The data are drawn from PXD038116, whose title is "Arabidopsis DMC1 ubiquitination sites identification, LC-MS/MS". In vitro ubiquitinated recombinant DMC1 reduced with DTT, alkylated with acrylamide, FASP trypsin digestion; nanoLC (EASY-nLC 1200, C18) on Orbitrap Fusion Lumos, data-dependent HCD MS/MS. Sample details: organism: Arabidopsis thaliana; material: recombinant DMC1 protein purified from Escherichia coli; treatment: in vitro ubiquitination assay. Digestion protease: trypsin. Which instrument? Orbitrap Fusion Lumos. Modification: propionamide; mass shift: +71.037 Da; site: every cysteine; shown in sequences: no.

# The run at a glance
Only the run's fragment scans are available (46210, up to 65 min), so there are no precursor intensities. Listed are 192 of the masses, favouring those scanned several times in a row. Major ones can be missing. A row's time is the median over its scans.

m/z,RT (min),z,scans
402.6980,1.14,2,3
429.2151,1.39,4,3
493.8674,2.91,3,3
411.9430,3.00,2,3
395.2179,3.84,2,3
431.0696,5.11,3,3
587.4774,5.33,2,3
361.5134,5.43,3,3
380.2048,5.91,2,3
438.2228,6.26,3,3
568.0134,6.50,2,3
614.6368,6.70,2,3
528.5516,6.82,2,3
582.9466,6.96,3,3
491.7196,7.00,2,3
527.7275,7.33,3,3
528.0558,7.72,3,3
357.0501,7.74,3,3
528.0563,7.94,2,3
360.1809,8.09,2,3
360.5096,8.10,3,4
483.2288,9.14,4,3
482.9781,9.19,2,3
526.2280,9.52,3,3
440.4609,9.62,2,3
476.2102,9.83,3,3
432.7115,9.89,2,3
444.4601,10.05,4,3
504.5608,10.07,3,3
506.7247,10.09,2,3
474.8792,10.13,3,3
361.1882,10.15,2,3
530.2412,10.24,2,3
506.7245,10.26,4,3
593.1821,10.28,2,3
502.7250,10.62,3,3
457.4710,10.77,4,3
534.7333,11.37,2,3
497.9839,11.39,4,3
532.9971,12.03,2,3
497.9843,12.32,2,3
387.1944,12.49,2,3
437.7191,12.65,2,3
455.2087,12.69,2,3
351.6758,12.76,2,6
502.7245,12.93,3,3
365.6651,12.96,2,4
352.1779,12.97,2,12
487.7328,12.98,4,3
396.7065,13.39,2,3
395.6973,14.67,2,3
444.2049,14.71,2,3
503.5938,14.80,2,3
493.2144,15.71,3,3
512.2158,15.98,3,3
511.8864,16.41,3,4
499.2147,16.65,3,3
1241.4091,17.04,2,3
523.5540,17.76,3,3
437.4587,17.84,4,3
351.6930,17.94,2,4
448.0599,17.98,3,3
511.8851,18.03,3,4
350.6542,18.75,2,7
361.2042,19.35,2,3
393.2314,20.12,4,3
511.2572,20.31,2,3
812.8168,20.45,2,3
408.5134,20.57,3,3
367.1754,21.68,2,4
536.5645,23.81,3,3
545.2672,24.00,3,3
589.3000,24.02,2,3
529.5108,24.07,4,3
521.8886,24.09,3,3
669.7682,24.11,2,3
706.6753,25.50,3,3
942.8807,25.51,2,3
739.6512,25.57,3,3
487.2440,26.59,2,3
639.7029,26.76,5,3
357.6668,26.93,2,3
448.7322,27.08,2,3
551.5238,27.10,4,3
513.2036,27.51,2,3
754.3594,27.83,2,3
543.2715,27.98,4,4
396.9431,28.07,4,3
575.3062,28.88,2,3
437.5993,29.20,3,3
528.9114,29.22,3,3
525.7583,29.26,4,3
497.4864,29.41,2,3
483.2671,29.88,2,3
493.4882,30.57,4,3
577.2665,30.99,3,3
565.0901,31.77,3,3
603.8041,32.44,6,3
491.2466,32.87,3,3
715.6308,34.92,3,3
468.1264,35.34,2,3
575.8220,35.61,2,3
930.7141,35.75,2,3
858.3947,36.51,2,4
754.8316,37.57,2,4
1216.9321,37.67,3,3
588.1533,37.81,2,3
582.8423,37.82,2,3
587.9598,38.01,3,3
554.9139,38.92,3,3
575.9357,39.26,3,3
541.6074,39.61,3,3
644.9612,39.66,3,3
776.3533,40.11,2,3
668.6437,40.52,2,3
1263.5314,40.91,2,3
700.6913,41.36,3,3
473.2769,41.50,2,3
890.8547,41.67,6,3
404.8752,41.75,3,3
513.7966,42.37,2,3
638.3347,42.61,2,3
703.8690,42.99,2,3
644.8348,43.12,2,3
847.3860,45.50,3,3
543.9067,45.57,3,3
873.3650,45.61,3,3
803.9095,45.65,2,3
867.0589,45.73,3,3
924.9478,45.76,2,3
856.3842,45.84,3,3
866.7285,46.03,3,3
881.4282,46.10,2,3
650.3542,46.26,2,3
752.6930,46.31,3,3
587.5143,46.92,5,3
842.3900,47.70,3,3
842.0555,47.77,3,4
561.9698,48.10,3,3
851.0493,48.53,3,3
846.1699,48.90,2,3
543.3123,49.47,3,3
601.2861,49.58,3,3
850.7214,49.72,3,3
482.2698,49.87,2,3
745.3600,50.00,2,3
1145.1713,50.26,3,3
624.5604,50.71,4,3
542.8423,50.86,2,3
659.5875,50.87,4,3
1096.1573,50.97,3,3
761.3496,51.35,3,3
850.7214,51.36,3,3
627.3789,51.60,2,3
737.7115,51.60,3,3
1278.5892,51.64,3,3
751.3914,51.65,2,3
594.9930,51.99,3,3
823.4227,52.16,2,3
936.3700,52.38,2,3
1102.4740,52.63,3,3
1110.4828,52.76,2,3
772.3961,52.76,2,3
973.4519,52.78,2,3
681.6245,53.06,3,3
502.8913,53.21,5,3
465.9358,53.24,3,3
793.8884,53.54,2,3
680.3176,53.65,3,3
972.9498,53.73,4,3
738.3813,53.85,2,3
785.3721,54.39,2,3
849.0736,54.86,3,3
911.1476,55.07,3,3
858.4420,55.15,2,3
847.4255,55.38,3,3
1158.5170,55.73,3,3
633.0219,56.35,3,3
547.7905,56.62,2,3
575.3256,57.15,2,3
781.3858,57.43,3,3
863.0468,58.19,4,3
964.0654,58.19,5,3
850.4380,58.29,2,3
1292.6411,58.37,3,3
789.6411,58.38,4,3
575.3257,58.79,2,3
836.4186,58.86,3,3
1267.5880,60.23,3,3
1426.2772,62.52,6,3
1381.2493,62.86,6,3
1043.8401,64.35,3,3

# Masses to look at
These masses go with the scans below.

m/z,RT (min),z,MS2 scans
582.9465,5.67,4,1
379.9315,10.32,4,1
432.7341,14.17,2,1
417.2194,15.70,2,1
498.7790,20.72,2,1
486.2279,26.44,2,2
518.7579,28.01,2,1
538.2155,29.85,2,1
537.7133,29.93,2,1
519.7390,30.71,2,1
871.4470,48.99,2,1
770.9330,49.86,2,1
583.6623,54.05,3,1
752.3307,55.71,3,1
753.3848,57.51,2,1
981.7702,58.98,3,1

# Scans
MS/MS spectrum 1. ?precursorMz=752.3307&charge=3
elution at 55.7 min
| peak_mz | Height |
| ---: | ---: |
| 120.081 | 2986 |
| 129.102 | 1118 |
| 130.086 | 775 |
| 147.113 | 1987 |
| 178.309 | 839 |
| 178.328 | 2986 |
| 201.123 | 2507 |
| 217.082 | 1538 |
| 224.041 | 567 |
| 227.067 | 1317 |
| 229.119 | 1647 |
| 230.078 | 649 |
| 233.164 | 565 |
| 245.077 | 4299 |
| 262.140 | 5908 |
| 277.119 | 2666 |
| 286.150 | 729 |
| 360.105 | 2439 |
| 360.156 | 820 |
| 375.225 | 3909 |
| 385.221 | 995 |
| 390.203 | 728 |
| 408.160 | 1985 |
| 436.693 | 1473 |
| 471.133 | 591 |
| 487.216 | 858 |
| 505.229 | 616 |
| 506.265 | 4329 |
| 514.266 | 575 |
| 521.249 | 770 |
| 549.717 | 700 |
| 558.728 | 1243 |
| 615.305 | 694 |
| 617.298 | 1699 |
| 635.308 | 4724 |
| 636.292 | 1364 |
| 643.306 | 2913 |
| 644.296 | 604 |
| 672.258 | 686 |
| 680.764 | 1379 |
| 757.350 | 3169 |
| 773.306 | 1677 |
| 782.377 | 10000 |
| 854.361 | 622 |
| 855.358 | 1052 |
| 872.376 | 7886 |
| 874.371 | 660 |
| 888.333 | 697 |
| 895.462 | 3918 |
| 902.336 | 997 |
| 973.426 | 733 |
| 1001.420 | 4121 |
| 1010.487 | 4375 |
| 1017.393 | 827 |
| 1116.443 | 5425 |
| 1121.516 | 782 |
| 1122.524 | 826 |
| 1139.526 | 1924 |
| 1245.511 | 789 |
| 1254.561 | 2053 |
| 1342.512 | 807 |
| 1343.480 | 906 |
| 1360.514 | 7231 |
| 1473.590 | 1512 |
Shortlist:
* VEREENDEDEDLFEMIDK (very strong)
Peak identities: y1 (147.113) | y2 (262.140) | y3 (375.225) | y4 (506.265) | y5 (635.308) | y6 (782.377) | y7 (895.462) | y8 (1010.487) | y9 (1139.526) | y10 (1254.561) | b2 (229.119) | b3 (385.221) | b4 (514.266) | b5 (643.306) | b6 (757.350) | b7 (872.376) | b7²⁺ (436.693) | b8 (1001.420) | b9 (1116.443) | b9²⁺ (558.728) | b11 (1360.514) | b11²⁺ (680.764) | b12 (1473.590) | y1-H2O (129.102) | y1-NH3 (130.086) | y5-H2O (617.298) | y9-H2O (1121.516) | b7-H2O (854.361) | b7-NH3 (855.358) | b9-H2O²⁺ (549.717) | b11-H2O (1342.512) | b11-NH3 (1343.480) | a2 (201.123) | a8 (973.426) | int. DE-CO (217.082) | int. DE-H2O (227.067) | int. ND (230.078) | int. DE (245.077) | int. FE (277.119) | int. ER (286.150) | int. DED (360.105) | int. LFE (390.203) | int. FEM (408.160) | int. EDLF (505.229) | Imm-F (120.081) | y9-H2O 13C (1122.524)

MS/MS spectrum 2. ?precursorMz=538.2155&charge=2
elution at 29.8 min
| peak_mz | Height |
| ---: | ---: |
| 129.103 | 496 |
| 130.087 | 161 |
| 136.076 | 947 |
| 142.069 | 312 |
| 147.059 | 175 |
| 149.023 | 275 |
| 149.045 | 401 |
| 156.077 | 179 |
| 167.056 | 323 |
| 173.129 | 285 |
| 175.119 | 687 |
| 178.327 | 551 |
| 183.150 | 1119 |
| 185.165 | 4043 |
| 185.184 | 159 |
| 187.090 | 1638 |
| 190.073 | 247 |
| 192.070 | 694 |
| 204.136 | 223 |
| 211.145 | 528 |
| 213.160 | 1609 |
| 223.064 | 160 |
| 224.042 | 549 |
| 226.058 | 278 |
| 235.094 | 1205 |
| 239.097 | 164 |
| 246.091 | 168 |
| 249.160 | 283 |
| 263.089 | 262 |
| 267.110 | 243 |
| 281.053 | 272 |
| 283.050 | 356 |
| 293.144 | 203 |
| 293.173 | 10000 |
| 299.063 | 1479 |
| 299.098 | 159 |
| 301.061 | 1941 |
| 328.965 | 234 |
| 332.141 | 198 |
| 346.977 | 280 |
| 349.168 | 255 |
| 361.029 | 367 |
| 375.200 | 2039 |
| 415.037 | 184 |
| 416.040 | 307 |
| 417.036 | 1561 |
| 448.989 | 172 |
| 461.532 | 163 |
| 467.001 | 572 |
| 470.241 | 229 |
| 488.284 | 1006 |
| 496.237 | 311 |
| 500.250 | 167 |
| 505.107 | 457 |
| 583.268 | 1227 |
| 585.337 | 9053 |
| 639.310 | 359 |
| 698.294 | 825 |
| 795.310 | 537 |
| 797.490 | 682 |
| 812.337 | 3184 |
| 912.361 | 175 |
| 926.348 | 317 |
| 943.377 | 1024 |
Shortlist:
* MMNDSFCR with an M+1 precursor (very strong)
Peak identities: y1 (175.119) | y2 (349.168) | y3 (496.237) | y4 (583.268) | y5 (698.294) | y6 (812.337) | y7 (943.377) | b2 (263.089) | y2-NH3 (332.141) | y6-NH3 (795.310) | y7-NH3 (926.348) | a2 (235.094)

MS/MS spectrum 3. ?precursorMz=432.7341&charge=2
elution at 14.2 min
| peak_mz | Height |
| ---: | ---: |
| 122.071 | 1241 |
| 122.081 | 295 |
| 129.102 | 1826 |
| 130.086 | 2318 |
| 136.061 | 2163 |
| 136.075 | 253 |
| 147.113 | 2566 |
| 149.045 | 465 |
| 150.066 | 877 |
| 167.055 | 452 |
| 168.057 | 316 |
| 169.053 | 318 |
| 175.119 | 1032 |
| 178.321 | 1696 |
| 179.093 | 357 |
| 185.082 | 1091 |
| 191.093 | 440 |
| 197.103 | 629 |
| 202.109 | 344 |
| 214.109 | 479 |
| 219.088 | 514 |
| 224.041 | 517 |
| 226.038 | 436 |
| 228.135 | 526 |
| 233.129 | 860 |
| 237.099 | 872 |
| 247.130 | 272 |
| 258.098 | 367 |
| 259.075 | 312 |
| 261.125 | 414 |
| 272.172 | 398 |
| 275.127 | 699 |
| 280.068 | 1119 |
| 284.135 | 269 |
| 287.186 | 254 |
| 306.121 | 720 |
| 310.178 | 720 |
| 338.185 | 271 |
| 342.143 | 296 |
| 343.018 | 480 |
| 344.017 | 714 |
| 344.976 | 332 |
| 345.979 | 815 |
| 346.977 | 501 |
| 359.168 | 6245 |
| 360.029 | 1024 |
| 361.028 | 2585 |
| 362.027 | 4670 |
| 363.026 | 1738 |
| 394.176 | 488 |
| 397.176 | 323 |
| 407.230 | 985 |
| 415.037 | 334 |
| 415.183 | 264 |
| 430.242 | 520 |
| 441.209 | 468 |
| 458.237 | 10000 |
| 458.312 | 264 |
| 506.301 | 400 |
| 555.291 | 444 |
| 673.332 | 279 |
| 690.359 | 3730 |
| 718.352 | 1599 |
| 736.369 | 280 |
Shortlist:
* RSDVPYK (strong)
Peak identities: y1 (147.113) | y2 (310.178) | y3 (407.230) | y4 (506.301) | b3 (359.168) | b4 (458.237) | b5 (555.291) | b6 (718.352) | y1-H2O (129.102) | y1-NH3 (130.086) | b3-NH3 (342.143) | b4-NH3 (441.209) | a4 (430.242) | a6 (690.359) | int. PY-CO (233.129) | int. PY (261.125) | Imm-Y (136.075)

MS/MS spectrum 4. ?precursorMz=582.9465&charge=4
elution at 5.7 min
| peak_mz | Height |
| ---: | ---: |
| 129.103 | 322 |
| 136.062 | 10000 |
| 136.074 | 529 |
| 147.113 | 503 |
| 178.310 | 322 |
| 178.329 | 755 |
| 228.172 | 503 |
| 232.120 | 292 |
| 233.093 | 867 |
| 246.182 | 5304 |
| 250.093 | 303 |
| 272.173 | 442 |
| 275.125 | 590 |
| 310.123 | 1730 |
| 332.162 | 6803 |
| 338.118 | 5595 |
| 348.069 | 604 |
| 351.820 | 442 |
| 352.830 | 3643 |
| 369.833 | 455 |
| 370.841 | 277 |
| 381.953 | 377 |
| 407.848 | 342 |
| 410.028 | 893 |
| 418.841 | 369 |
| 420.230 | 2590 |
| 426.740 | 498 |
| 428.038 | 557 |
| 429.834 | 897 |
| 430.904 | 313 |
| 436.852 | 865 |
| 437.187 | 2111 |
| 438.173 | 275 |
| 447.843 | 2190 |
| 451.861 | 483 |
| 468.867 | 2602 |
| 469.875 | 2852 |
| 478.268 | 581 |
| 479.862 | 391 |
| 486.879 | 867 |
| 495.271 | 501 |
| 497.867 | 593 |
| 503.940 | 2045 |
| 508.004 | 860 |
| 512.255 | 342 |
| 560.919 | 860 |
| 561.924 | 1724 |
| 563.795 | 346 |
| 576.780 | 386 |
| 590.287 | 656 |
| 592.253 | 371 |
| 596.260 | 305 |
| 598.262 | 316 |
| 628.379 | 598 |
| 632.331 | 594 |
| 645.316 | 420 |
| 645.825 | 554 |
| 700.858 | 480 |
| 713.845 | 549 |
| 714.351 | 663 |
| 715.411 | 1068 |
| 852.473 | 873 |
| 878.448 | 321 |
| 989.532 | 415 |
Shortlist: none found

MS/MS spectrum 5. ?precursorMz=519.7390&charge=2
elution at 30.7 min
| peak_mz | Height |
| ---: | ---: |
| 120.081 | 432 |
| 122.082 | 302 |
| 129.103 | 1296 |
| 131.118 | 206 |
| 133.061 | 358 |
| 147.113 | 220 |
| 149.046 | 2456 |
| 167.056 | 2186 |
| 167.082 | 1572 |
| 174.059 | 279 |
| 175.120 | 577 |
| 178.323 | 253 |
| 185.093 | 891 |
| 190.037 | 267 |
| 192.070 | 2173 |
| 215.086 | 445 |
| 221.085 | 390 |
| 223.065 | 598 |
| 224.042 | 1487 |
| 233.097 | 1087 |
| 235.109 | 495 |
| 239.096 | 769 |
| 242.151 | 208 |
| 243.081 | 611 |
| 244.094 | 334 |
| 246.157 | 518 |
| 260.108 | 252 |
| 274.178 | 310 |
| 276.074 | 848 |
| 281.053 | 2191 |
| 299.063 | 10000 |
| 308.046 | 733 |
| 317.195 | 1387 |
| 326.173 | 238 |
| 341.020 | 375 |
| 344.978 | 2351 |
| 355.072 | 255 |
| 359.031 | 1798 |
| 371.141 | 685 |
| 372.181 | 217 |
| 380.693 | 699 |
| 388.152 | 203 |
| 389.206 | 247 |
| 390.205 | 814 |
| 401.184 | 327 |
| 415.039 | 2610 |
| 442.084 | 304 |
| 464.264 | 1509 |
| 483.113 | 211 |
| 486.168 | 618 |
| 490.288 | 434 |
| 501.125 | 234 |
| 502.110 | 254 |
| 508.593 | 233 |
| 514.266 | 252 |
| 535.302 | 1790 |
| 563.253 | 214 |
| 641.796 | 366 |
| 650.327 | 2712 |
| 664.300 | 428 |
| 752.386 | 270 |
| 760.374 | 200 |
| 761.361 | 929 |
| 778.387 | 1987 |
Shortlist:
* EMQDAFAAR (very strong)
Peak identities: y1 (175.120) | y2 (246.157) | y3 (317.195) | y4 (464.264) | y5 (535.302) | y6 (650.327) | y7 (778.387) | y7-H2O (760.374) | y7-NH3 (761.361) | y7-H2O²⁺ (380.693) | b2-H2O (243.081) | b3-H2O (371.141) | b4-H2O (486.168) | a2 (233.097) | Imm-F (120.081)

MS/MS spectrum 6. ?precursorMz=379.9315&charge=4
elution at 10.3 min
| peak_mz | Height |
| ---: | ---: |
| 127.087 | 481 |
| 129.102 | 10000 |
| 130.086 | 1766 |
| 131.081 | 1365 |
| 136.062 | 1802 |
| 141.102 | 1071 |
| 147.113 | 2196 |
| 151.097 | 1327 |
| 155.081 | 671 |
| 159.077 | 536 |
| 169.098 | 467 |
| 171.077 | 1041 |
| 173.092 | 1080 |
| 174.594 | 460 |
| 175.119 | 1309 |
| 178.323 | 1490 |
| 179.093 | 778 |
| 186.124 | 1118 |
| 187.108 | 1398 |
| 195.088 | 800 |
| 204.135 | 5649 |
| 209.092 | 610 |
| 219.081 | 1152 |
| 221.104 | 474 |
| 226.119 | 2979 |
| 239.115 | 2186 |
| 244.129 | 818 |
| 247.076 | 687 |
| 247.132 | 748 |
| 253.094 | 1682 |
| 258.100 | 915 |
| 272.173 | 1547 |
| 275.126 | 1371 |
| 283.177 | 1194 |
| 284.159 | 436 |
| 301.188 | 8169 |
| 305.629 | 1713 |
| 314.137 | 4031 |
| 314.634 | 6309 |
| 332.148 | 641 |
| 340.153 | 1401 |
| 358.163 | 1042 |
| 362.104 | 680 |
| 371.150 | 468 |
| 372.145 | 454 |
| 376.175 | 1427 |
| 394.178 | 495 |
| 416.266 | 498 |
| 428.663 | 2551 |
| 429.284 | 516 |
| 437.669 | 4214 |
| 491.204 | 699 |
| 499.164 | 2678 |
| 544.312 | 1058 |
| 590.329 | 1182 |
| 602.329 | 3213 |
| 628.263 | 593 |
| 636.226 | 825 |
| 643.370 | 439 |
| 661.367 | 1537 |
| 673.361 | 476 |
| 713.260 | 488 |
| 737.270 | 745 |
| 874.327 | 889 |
Shortlist:
* HTHHDMDVDKPGK (very strong)
Peak identities: y1 (147.113) | y2 (204.135) | y3 (301.188) | y3²⁺ (151.097) | y4 (429.284) | y5 (544.312) | b2 (239.115) | b3 (376.175) | b5 (628.263) | b5²⁺ (314.634) | b7 (874.327) | b7²⁺ (437.669) | y1-H2O (129.102) | y1-NH3 (130.086) | y2-H2O (186.124) | y2-NH3 (187.108) | y3-H2O (283.177) | y3-NH3 (284.159) | b2-H2O (221.104) | b3-H2O (358.163) | b5-H2O²⁺ (305.629) | b6-H2O²⁺ (371.150) | b7-H2O²⁺ (428.663) | int. PG-CO (127.087) | int. PG (155.081) | int. DM-CO (219.081) | int. DK (244.129) | int. DM (247.076) | int. HH-CO (247.132) | int. HD (253.094) | int. HH (275.126) | int. DMD (362.104) | int. THHD (491.204) | int. HDMD (499.164)

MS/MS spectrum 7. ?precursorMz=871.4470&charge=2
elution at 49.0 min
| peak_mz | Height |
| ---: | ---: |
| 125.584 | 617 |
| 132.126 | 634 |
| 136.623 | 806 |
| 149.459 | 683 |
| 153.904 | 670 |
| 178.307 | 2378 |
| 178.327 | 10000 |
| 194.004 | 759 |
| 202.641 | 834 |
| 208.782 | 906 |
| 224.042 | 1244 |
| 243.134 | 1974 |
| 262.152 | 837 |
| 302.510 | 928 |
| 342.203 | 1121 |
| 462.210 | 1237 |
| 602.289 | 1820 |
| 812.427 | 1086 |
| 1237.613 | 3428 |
Shortlist:
* LEVYPAGEAPIPGADSR (strong)
Peak identities: y2 (262.152) | y6 (602.289) | y8 (812.427) | y13 (1237.613) | b2 (243.134) | b3 (342.203)

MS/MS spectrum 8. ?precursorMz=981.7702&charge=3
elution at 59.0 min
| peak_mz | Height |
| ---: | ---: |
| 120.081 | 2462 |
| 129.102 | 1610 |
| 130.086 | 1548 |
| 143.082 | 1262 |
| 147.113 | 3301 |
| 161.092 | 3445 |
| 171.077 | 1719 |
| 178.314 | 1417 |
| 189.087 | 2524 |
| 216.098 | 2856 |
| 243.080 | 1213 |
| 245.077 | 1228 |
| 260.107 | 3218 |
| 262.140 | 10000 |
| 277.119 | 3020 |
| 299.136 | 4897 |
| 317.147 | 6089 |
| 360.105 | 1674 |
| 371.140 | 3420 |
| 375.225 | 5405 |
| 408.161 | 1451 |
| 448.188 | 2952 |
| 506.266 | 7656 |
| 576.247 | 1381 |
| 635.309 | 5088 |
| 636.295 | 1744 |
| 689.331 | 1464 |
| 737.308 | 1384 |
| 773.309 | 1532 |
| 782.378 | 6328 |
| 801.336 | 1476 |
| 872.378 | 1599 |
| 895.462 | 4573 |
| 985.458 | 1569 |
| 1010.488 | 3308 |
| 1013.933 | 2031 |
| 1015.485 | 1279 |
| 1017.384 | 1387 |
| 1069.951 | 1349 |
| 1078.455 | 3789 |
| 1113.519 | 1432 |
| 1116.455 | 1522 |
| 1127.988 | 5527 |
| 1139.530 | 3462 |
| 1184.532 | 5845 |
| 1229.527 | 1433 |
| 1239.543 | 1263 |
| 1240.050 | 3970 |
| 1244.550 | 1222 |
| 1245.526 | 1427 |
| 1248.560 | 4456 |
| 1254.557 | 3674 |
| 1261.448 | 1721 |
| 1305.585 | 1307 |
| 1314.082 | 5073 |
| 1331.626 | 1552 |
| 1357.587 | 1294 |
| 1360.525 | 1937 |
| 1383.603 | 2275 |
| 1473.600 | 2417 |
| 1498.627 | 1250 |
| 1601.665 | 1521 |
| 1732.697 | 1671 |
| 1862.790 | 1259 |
Against scan 1, the neutral mass is about 688.32 Da heavier. Shared peaks include that scan's y3, y4, y5, y6, y7, y8, y9 and y10. Moved by the same mass: that scan's b5 to 1331.626 (b11 here).
Shortlist:
* TSQMQLVEREENDEDEDLFEMIDK (very strong)
Peak identities: y1 (147.113) | y2 (262.140) | y3 (375.225) | y4 (506.266) | y5 (635.309) | y6 (782.378) | y7 (895.462) | y8 (1010.488) | y9 (1139.530) | y10 (1254.557) | y11 (1383.603) | y12 (1498.627) | y16²⁺ (1013.933) | y17²⁺ (1078.455) | y18²⁺ (1127.988) | y19²⁺ (1184.532) | y20²⁺ (1248.560) | y21²⁺ (1314.082) | b2 (189.087) | b3 (317.147) | b4 (448.188) | b5 (576.247) | b6 (689.331) | b11 (1331.626) | y1-H2O (129.102) | y1-NH3 (130.086) | y17-NH3²⁺ (1069.951) | y20-NH3²⁺ (1240.050) | b2-H2O (171.077) | b3-H2O (299.136) | a2 (161.092) | int. SQ (216.098) | int. DE (245.077) | int. QM (260.107) | int. FE (277.119) | int. DED (360.105) | int. FEM (408.161) | Imm-F (120.081)

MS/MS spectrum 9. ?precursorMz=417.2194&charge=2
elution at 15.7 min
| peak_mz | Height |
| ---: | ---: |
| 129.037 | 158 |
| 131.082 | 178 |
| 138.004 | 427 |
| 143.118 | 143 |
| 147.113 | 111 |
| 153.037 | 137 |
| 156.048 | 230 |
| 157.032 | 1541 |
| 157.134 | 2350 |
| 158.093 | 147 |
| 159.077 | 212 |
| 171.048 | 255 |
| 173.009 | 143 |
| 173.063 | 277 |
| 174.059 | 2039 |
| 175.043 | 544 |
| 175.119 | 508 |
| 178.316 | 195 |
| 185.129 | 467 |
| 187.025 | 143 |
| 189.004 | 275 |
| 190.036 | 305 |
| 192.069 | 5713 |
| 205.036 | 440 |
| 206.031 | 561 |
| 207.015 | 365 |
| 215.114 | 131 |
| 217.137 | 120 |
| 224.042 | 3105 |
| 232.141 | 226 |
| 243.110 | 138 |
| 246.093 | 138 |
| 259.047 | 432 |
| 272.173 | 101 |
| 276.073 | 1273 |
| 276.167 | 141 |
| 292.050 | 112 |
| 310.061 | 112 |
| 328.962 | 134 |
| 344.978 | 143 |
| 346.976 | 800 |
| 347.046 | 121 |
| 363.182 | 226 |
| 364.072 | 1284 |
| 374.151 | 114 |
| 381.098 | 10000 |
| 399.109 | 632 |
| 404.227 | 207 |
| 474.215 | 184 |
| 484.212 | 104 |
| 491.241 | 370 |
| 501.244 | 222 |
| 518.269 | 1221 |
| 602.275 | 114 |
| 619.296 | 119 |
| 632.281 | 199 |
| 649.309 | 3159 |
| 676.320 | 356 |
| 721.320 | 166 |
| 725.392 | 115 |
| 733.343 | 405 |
Shortlist:
* AIMNQTR (very strong)
Peak identities: y1 (175.119) | y2 (276.167) | y3 (404.227) | y4 (518.269) | y5 (649.309) | b2 (185.129) | y1-NH3 (158.093) | y4-NH3 (501.244) | y5-NH3 (632.281) | a2 (157.134)

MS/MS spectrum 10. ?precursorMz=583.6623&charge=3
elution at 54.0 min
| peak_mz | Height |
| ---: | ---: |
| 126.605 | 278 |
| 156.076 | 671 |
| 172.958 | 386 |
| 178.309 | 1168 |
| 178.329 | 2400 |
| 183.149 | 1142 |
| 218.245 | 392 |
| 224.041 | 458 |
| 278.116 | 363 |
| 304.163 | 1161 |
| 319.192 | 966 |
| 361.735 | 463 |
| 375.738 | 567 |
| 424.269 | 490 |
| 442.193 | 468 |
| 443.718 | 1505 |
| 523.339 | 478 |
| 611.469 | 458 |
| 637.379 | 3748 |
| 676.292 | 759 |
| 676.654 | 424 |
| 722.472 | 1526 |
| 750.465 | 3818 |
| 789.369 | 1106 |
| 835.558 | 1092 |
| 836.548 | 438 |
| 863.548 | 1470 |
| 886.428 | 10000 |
Shortlist:
* GRPIVNLLPLEQDER (very strong)
Peak identities: y2 (304.163) | y5 (676.292) | y6 (789.369) | y7 (886.428) | y7²⁺ (443.718) | b4 (424.269) | b5 (523.339) | b6 (637.379) | b6²⁺ (319.192) | b7 (750.465) | b7²⁺ (375.738) | b8 (863.548) | a7 (722.472) | a8 (835.558)

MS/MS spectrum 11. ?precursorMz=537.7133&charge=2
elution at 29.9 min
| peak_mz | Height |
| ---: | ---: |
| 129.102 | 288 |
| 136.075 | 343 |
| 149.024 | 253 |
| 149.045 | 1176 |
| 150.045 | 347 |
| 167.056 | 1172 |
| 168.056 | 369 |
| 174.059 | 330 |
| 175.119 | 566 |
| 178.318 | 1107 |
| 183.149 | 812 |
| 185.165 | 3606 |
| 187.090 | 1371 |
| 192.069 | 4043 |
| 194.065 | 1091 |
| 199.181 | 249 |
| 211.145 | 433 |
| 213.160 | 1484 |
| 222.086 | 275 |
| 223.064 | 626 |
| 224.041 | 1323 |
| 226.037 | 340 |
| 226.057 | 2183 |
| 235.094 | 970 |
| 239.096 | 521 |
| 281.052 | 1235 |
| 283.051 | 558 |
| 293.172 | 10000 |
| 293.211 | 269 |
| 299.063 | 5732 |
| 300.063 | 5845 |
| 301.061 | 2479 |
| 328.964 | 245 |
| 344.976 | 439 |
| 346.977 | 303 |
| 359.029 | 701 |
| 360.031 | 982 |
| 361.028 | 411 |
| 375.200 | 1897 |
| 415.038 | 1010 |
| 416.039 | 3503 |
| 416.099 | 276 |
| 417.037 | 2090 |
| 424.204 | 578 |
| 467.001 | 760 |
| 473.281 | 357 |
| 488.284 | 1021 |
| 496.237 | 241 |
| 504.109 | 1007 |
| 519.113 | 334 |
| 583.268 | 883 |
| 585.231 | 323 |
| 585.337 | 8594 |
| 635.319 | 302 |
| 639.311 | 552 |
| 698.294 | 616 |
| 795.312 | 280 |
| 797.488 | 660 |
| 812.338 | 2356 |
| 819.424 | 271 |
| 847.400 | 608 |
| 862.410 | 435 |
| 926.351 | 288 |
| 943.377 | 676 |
Shortlist:
* MMNDSFCR (strong)
Peak identities: y1 (175.119) | y3 (496.237) | y4 (583.268) | y5 (698.294) | y6 (812.338) | y7 (943.377) | y6-NH3 (795.312) | y7-NH3 (926.351) | a2 (235.094)

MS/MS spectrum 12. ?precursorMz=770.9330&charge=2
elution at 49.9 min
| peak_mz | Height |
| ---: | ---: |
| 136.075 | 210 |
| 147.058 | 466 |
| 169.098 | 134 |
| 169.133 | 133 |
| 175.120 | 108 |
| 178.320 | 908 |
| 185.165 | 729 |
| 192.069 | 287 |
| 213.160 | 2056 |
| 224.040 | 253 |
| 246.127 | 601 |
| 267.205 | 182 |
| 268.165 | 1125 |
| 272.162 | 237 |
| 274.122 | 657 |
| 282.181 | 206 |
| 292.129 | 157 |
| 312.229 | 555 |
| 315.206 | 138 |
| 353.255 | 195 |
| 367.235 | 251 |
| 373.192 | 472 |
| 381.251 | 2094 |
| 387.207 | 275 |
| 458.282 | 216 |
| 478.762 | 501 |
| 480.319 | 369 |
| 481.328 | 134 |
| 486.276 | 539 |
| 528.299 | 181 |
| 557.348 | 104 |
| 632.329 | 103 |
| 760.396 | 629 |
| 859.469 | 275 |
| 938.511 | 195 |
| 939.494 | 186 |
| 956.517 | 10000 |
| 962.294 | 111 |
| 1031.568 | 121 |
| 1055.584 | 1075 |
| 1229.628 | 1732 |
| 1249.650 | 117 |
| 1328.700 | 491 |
Shortlist:
* VLVCVPVGATQVER (very strong)
Peak identities: y1 (175.120) | y7 (760.396) | y8 (859.469) | y9 (956.517) | y9²⁺ (478.762) | y10 (1055.584) | y10²⁺ (528.299) | y11 (1229.628) | y12 (1328.700) | b2 (213.160) | b3 (312.229) | b4 (486.276) | y9-H2O (938.511) | y9-NH3 (939.494) | a2 (185.165) | a4 (458.282) | int. VC-CO (246.127) | int. VC (274.122) | int. VCV (373.192) | int. LVC (387.207)

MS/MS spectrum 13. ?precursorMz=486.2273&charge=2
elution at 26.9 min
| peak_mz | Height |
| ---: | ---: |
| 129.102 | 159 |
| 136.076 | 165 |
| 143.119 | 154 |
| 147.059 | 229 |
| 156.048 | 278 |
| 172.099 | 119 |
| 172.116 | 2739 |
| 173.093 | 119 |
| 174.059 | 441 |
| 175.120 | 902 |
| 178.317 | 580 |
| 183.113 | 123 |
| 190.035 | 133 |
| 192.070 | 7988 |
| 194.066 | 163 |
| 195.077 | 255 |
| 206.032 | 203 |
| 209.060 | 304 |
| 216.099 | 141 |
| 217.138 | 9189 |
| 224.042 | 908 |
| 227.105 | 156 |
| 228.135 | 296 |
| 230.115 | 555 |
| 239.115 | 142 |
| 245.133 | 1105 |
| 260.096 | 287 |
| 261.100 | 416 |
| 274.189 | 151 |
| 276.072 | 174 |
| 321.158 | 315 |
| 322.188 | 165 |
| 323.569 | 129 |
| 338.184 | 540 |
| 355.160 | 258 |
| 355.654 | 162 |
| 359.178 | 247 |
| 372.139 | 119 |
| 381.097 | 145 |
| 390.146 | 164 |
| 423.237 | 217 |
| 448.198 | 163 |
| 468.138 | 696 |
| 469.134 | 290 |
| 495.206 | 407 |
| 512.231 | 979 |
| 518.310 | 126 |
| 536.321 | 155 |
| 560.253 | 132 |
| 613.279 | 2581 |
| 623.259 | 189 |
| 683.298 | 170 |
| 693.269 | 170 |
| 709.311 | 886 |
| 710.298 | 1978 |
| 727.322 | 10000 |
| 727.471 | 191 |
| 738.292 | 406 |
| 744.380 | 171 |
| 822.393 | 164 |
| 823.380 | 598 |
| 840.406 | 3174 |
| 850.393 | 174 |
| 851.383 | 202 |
Shortlist:
* MLNTCYR (very strong)
Peak identities: y1 (175.120) | y2 (338.184) | y3 (512.231) | y4 (613.279) | y5 (727.322) | y6 (840.406) | b2 (245.133) | b3 (359.178) | y2-NH3 (321.158) | y3-NH3 (495.206) | y5-H2O (709.311) | y5-NH3 (710.298) | y5-H2O²⁺ (355.160) | y5-NH3²⁺ (355.654) | y6-H2O (822.393) | y6-NH3 (823.380) | a2 (217.138) | int. NT (216.099) | int. LN (228.135) | int. NTC (390.146) | Imm-Y (136.076)

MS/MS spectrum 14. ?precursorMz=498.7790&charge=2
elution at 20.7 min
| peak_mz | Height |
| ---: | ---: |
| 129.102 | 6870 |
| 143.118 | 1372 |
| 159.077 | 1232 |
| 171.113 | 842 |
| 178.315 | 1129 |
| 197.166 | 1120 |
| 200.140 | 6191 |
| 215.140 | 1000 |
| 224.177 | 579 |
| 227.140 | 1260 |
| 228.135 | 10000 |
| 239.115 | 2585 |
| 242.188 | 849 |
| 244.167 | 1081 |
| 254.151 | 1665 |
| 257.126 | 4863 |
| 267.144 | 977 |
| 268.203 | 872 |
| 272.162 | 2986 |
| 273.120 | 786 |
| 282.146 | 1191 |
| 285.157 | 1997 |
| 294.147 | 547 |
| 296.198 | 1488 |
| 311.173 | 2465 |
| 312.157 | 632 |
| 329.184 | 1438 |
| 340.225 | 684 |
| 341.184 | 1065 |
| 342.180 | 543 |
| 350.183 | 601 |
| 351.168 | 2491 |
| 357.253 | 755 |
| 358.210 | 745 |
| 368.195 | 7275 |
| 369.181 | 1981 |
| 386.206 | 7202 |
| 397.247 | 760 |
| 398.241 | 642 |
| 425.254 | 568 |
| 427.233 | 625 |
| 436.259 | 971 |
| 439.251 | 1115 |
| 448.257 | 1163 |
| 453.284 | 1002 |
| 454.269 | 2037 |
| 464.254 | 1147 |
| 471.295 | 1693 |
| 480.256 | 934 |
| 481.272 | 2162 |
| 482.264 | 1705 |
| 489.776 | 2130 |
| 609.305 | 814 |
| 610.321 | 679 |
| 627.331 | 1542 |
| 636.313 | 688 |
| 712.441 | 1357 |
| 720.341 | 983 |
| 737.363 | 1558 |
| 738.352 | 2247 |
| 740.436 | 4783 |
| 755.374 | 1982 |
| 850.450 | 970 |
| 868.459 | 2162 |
Shortlist:
* KLQEAGIHT (very strong)
Peak identities: y2 (257.126) | y4 (427.233) | y7 (755.374) | y8 (868.459) | b2 (242.188) | b7 (740.436) | b8²⁺ (439.251) | y2-H2O (239.115) | y5-H2O (480.256) | y6-H2O (609.305) | y7-H2O (737.363) | y7-NH3 (738.352) | y8-H2O (850.450) | b2-H2O (224.177) | b4-NH3 (482.264) | b6-NH3 (610.321) | a7 (712.441) | parent-H2O²⁺ (489.776)

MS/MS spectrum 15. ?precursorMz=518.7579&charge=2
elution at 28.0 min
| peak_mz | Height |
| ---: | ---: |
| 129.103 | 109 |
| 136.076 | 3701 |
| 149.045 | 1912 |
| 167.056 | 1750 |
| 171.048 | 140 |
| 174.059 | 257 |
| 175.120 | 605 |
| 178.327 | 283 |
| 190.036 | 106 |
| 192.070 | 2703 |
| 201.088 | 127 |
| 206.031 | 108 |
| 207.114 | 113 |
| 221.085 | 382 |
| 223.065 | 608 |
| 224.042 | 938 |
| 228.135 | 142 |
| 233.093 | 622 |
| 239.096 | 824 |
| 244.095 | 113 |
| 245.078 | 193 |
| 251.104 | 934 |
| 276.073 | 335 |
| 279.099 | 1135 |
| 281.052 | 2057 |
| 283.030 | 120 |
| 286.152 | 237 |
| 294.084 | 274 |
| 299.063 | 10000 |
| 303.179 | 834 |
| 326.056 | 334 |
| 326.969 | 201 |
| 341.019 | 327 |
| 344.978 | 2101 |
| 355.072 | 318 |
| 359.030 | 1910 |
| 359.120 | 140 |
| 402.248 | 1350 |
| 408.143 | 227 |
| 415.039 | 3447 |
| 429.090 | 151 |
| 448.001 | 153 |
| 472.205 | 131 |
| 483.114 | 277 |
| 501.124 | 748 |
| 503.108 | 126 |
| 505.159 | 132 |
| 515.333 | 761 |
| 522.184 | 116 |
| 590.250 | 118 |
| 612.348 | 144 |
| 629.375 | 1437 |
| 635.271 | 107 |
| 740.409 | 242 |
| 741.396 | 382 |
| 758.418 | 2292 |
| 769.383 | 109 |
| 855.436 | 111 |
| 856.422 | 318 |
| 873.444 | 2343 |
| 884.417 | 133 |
Shortlist:
* YDENLVQR (very strong)
Peak identities: y1 (175.120) | y2 (303.179) | y3 (402.248) | y4 (515.333) | y5 (629.375) | y6 (758.418) | y7 (873.444) | b2 (279.099) | b3 (408.143) | b4 (522.184) | b5 (635.271) | y2-NH3 (286.152) | y5-NH3 (612.348) | y6-H2O (740.409) | y6-NH3 (741.396) | y7-H2O (855.436) | y7-NH3 (856.422) | b4-NH3 (505.159) | a2 (251.104) | int. DEN (359.120) | int. DENL (472.205) | Imm-Y (136.076)

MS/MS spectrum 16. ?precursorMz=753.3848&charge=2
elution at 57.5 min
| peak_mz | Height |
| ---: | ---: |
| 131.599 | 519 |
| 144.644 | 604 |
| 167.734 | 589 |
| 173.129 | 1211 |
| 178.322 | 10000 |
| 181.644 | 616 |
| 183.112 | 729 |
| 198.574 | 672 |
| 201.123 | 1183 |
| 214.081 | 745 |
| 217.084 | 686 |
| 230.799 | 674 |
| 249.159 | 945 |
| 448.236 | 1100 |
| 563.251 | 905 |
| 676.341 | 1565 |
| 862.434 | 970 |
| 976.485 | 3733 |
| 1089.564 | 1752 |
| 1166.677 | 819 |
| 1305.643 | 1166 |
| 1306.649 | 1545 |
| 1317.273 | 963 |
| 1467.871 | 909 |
Shortlist:
* VTSELNSVIDSWR (very strong)
Peak identities: y3 (448.236) | y4 (563.251) | y5 (676.341) | y7 (862.434) | y8 (976.485) | y9 (1089.564) | y11 (1305.643) | b2 (201.123) | b2-H2O (183.112) | a2 (173.129) | int. SE (217.084) | y11 13C (1306.649)

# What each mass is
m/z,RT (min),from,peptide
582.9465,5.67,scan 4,unknown
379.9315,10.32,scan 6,HTHHDMDVDKPGK
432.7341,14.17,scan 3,RSDVPYK
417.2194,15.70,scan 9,AIMNQTR
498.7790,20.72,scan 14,KLQEAGIHT
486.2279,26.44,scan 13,MLNTCYR
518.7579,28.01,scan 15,YDENLVQR
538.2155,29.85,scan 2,MMNDSFCR with an M+1 precursor
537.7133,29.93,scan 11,MMNDSFCR
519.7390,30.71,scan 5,EMQDAFAAR
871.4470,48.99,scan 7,LEVYPAGEAPIPGADSR
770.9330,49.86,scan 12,VLVCVPVGATQVER
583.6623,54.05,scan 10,GRPIVNLLPLEQDER
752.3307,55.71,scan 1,VEREENDEDEDLFEMIDK
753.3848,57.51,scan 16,VTSELNSVIDSWR
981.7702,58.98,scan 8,TSQMQLVEREENDEDEDLFEMIDK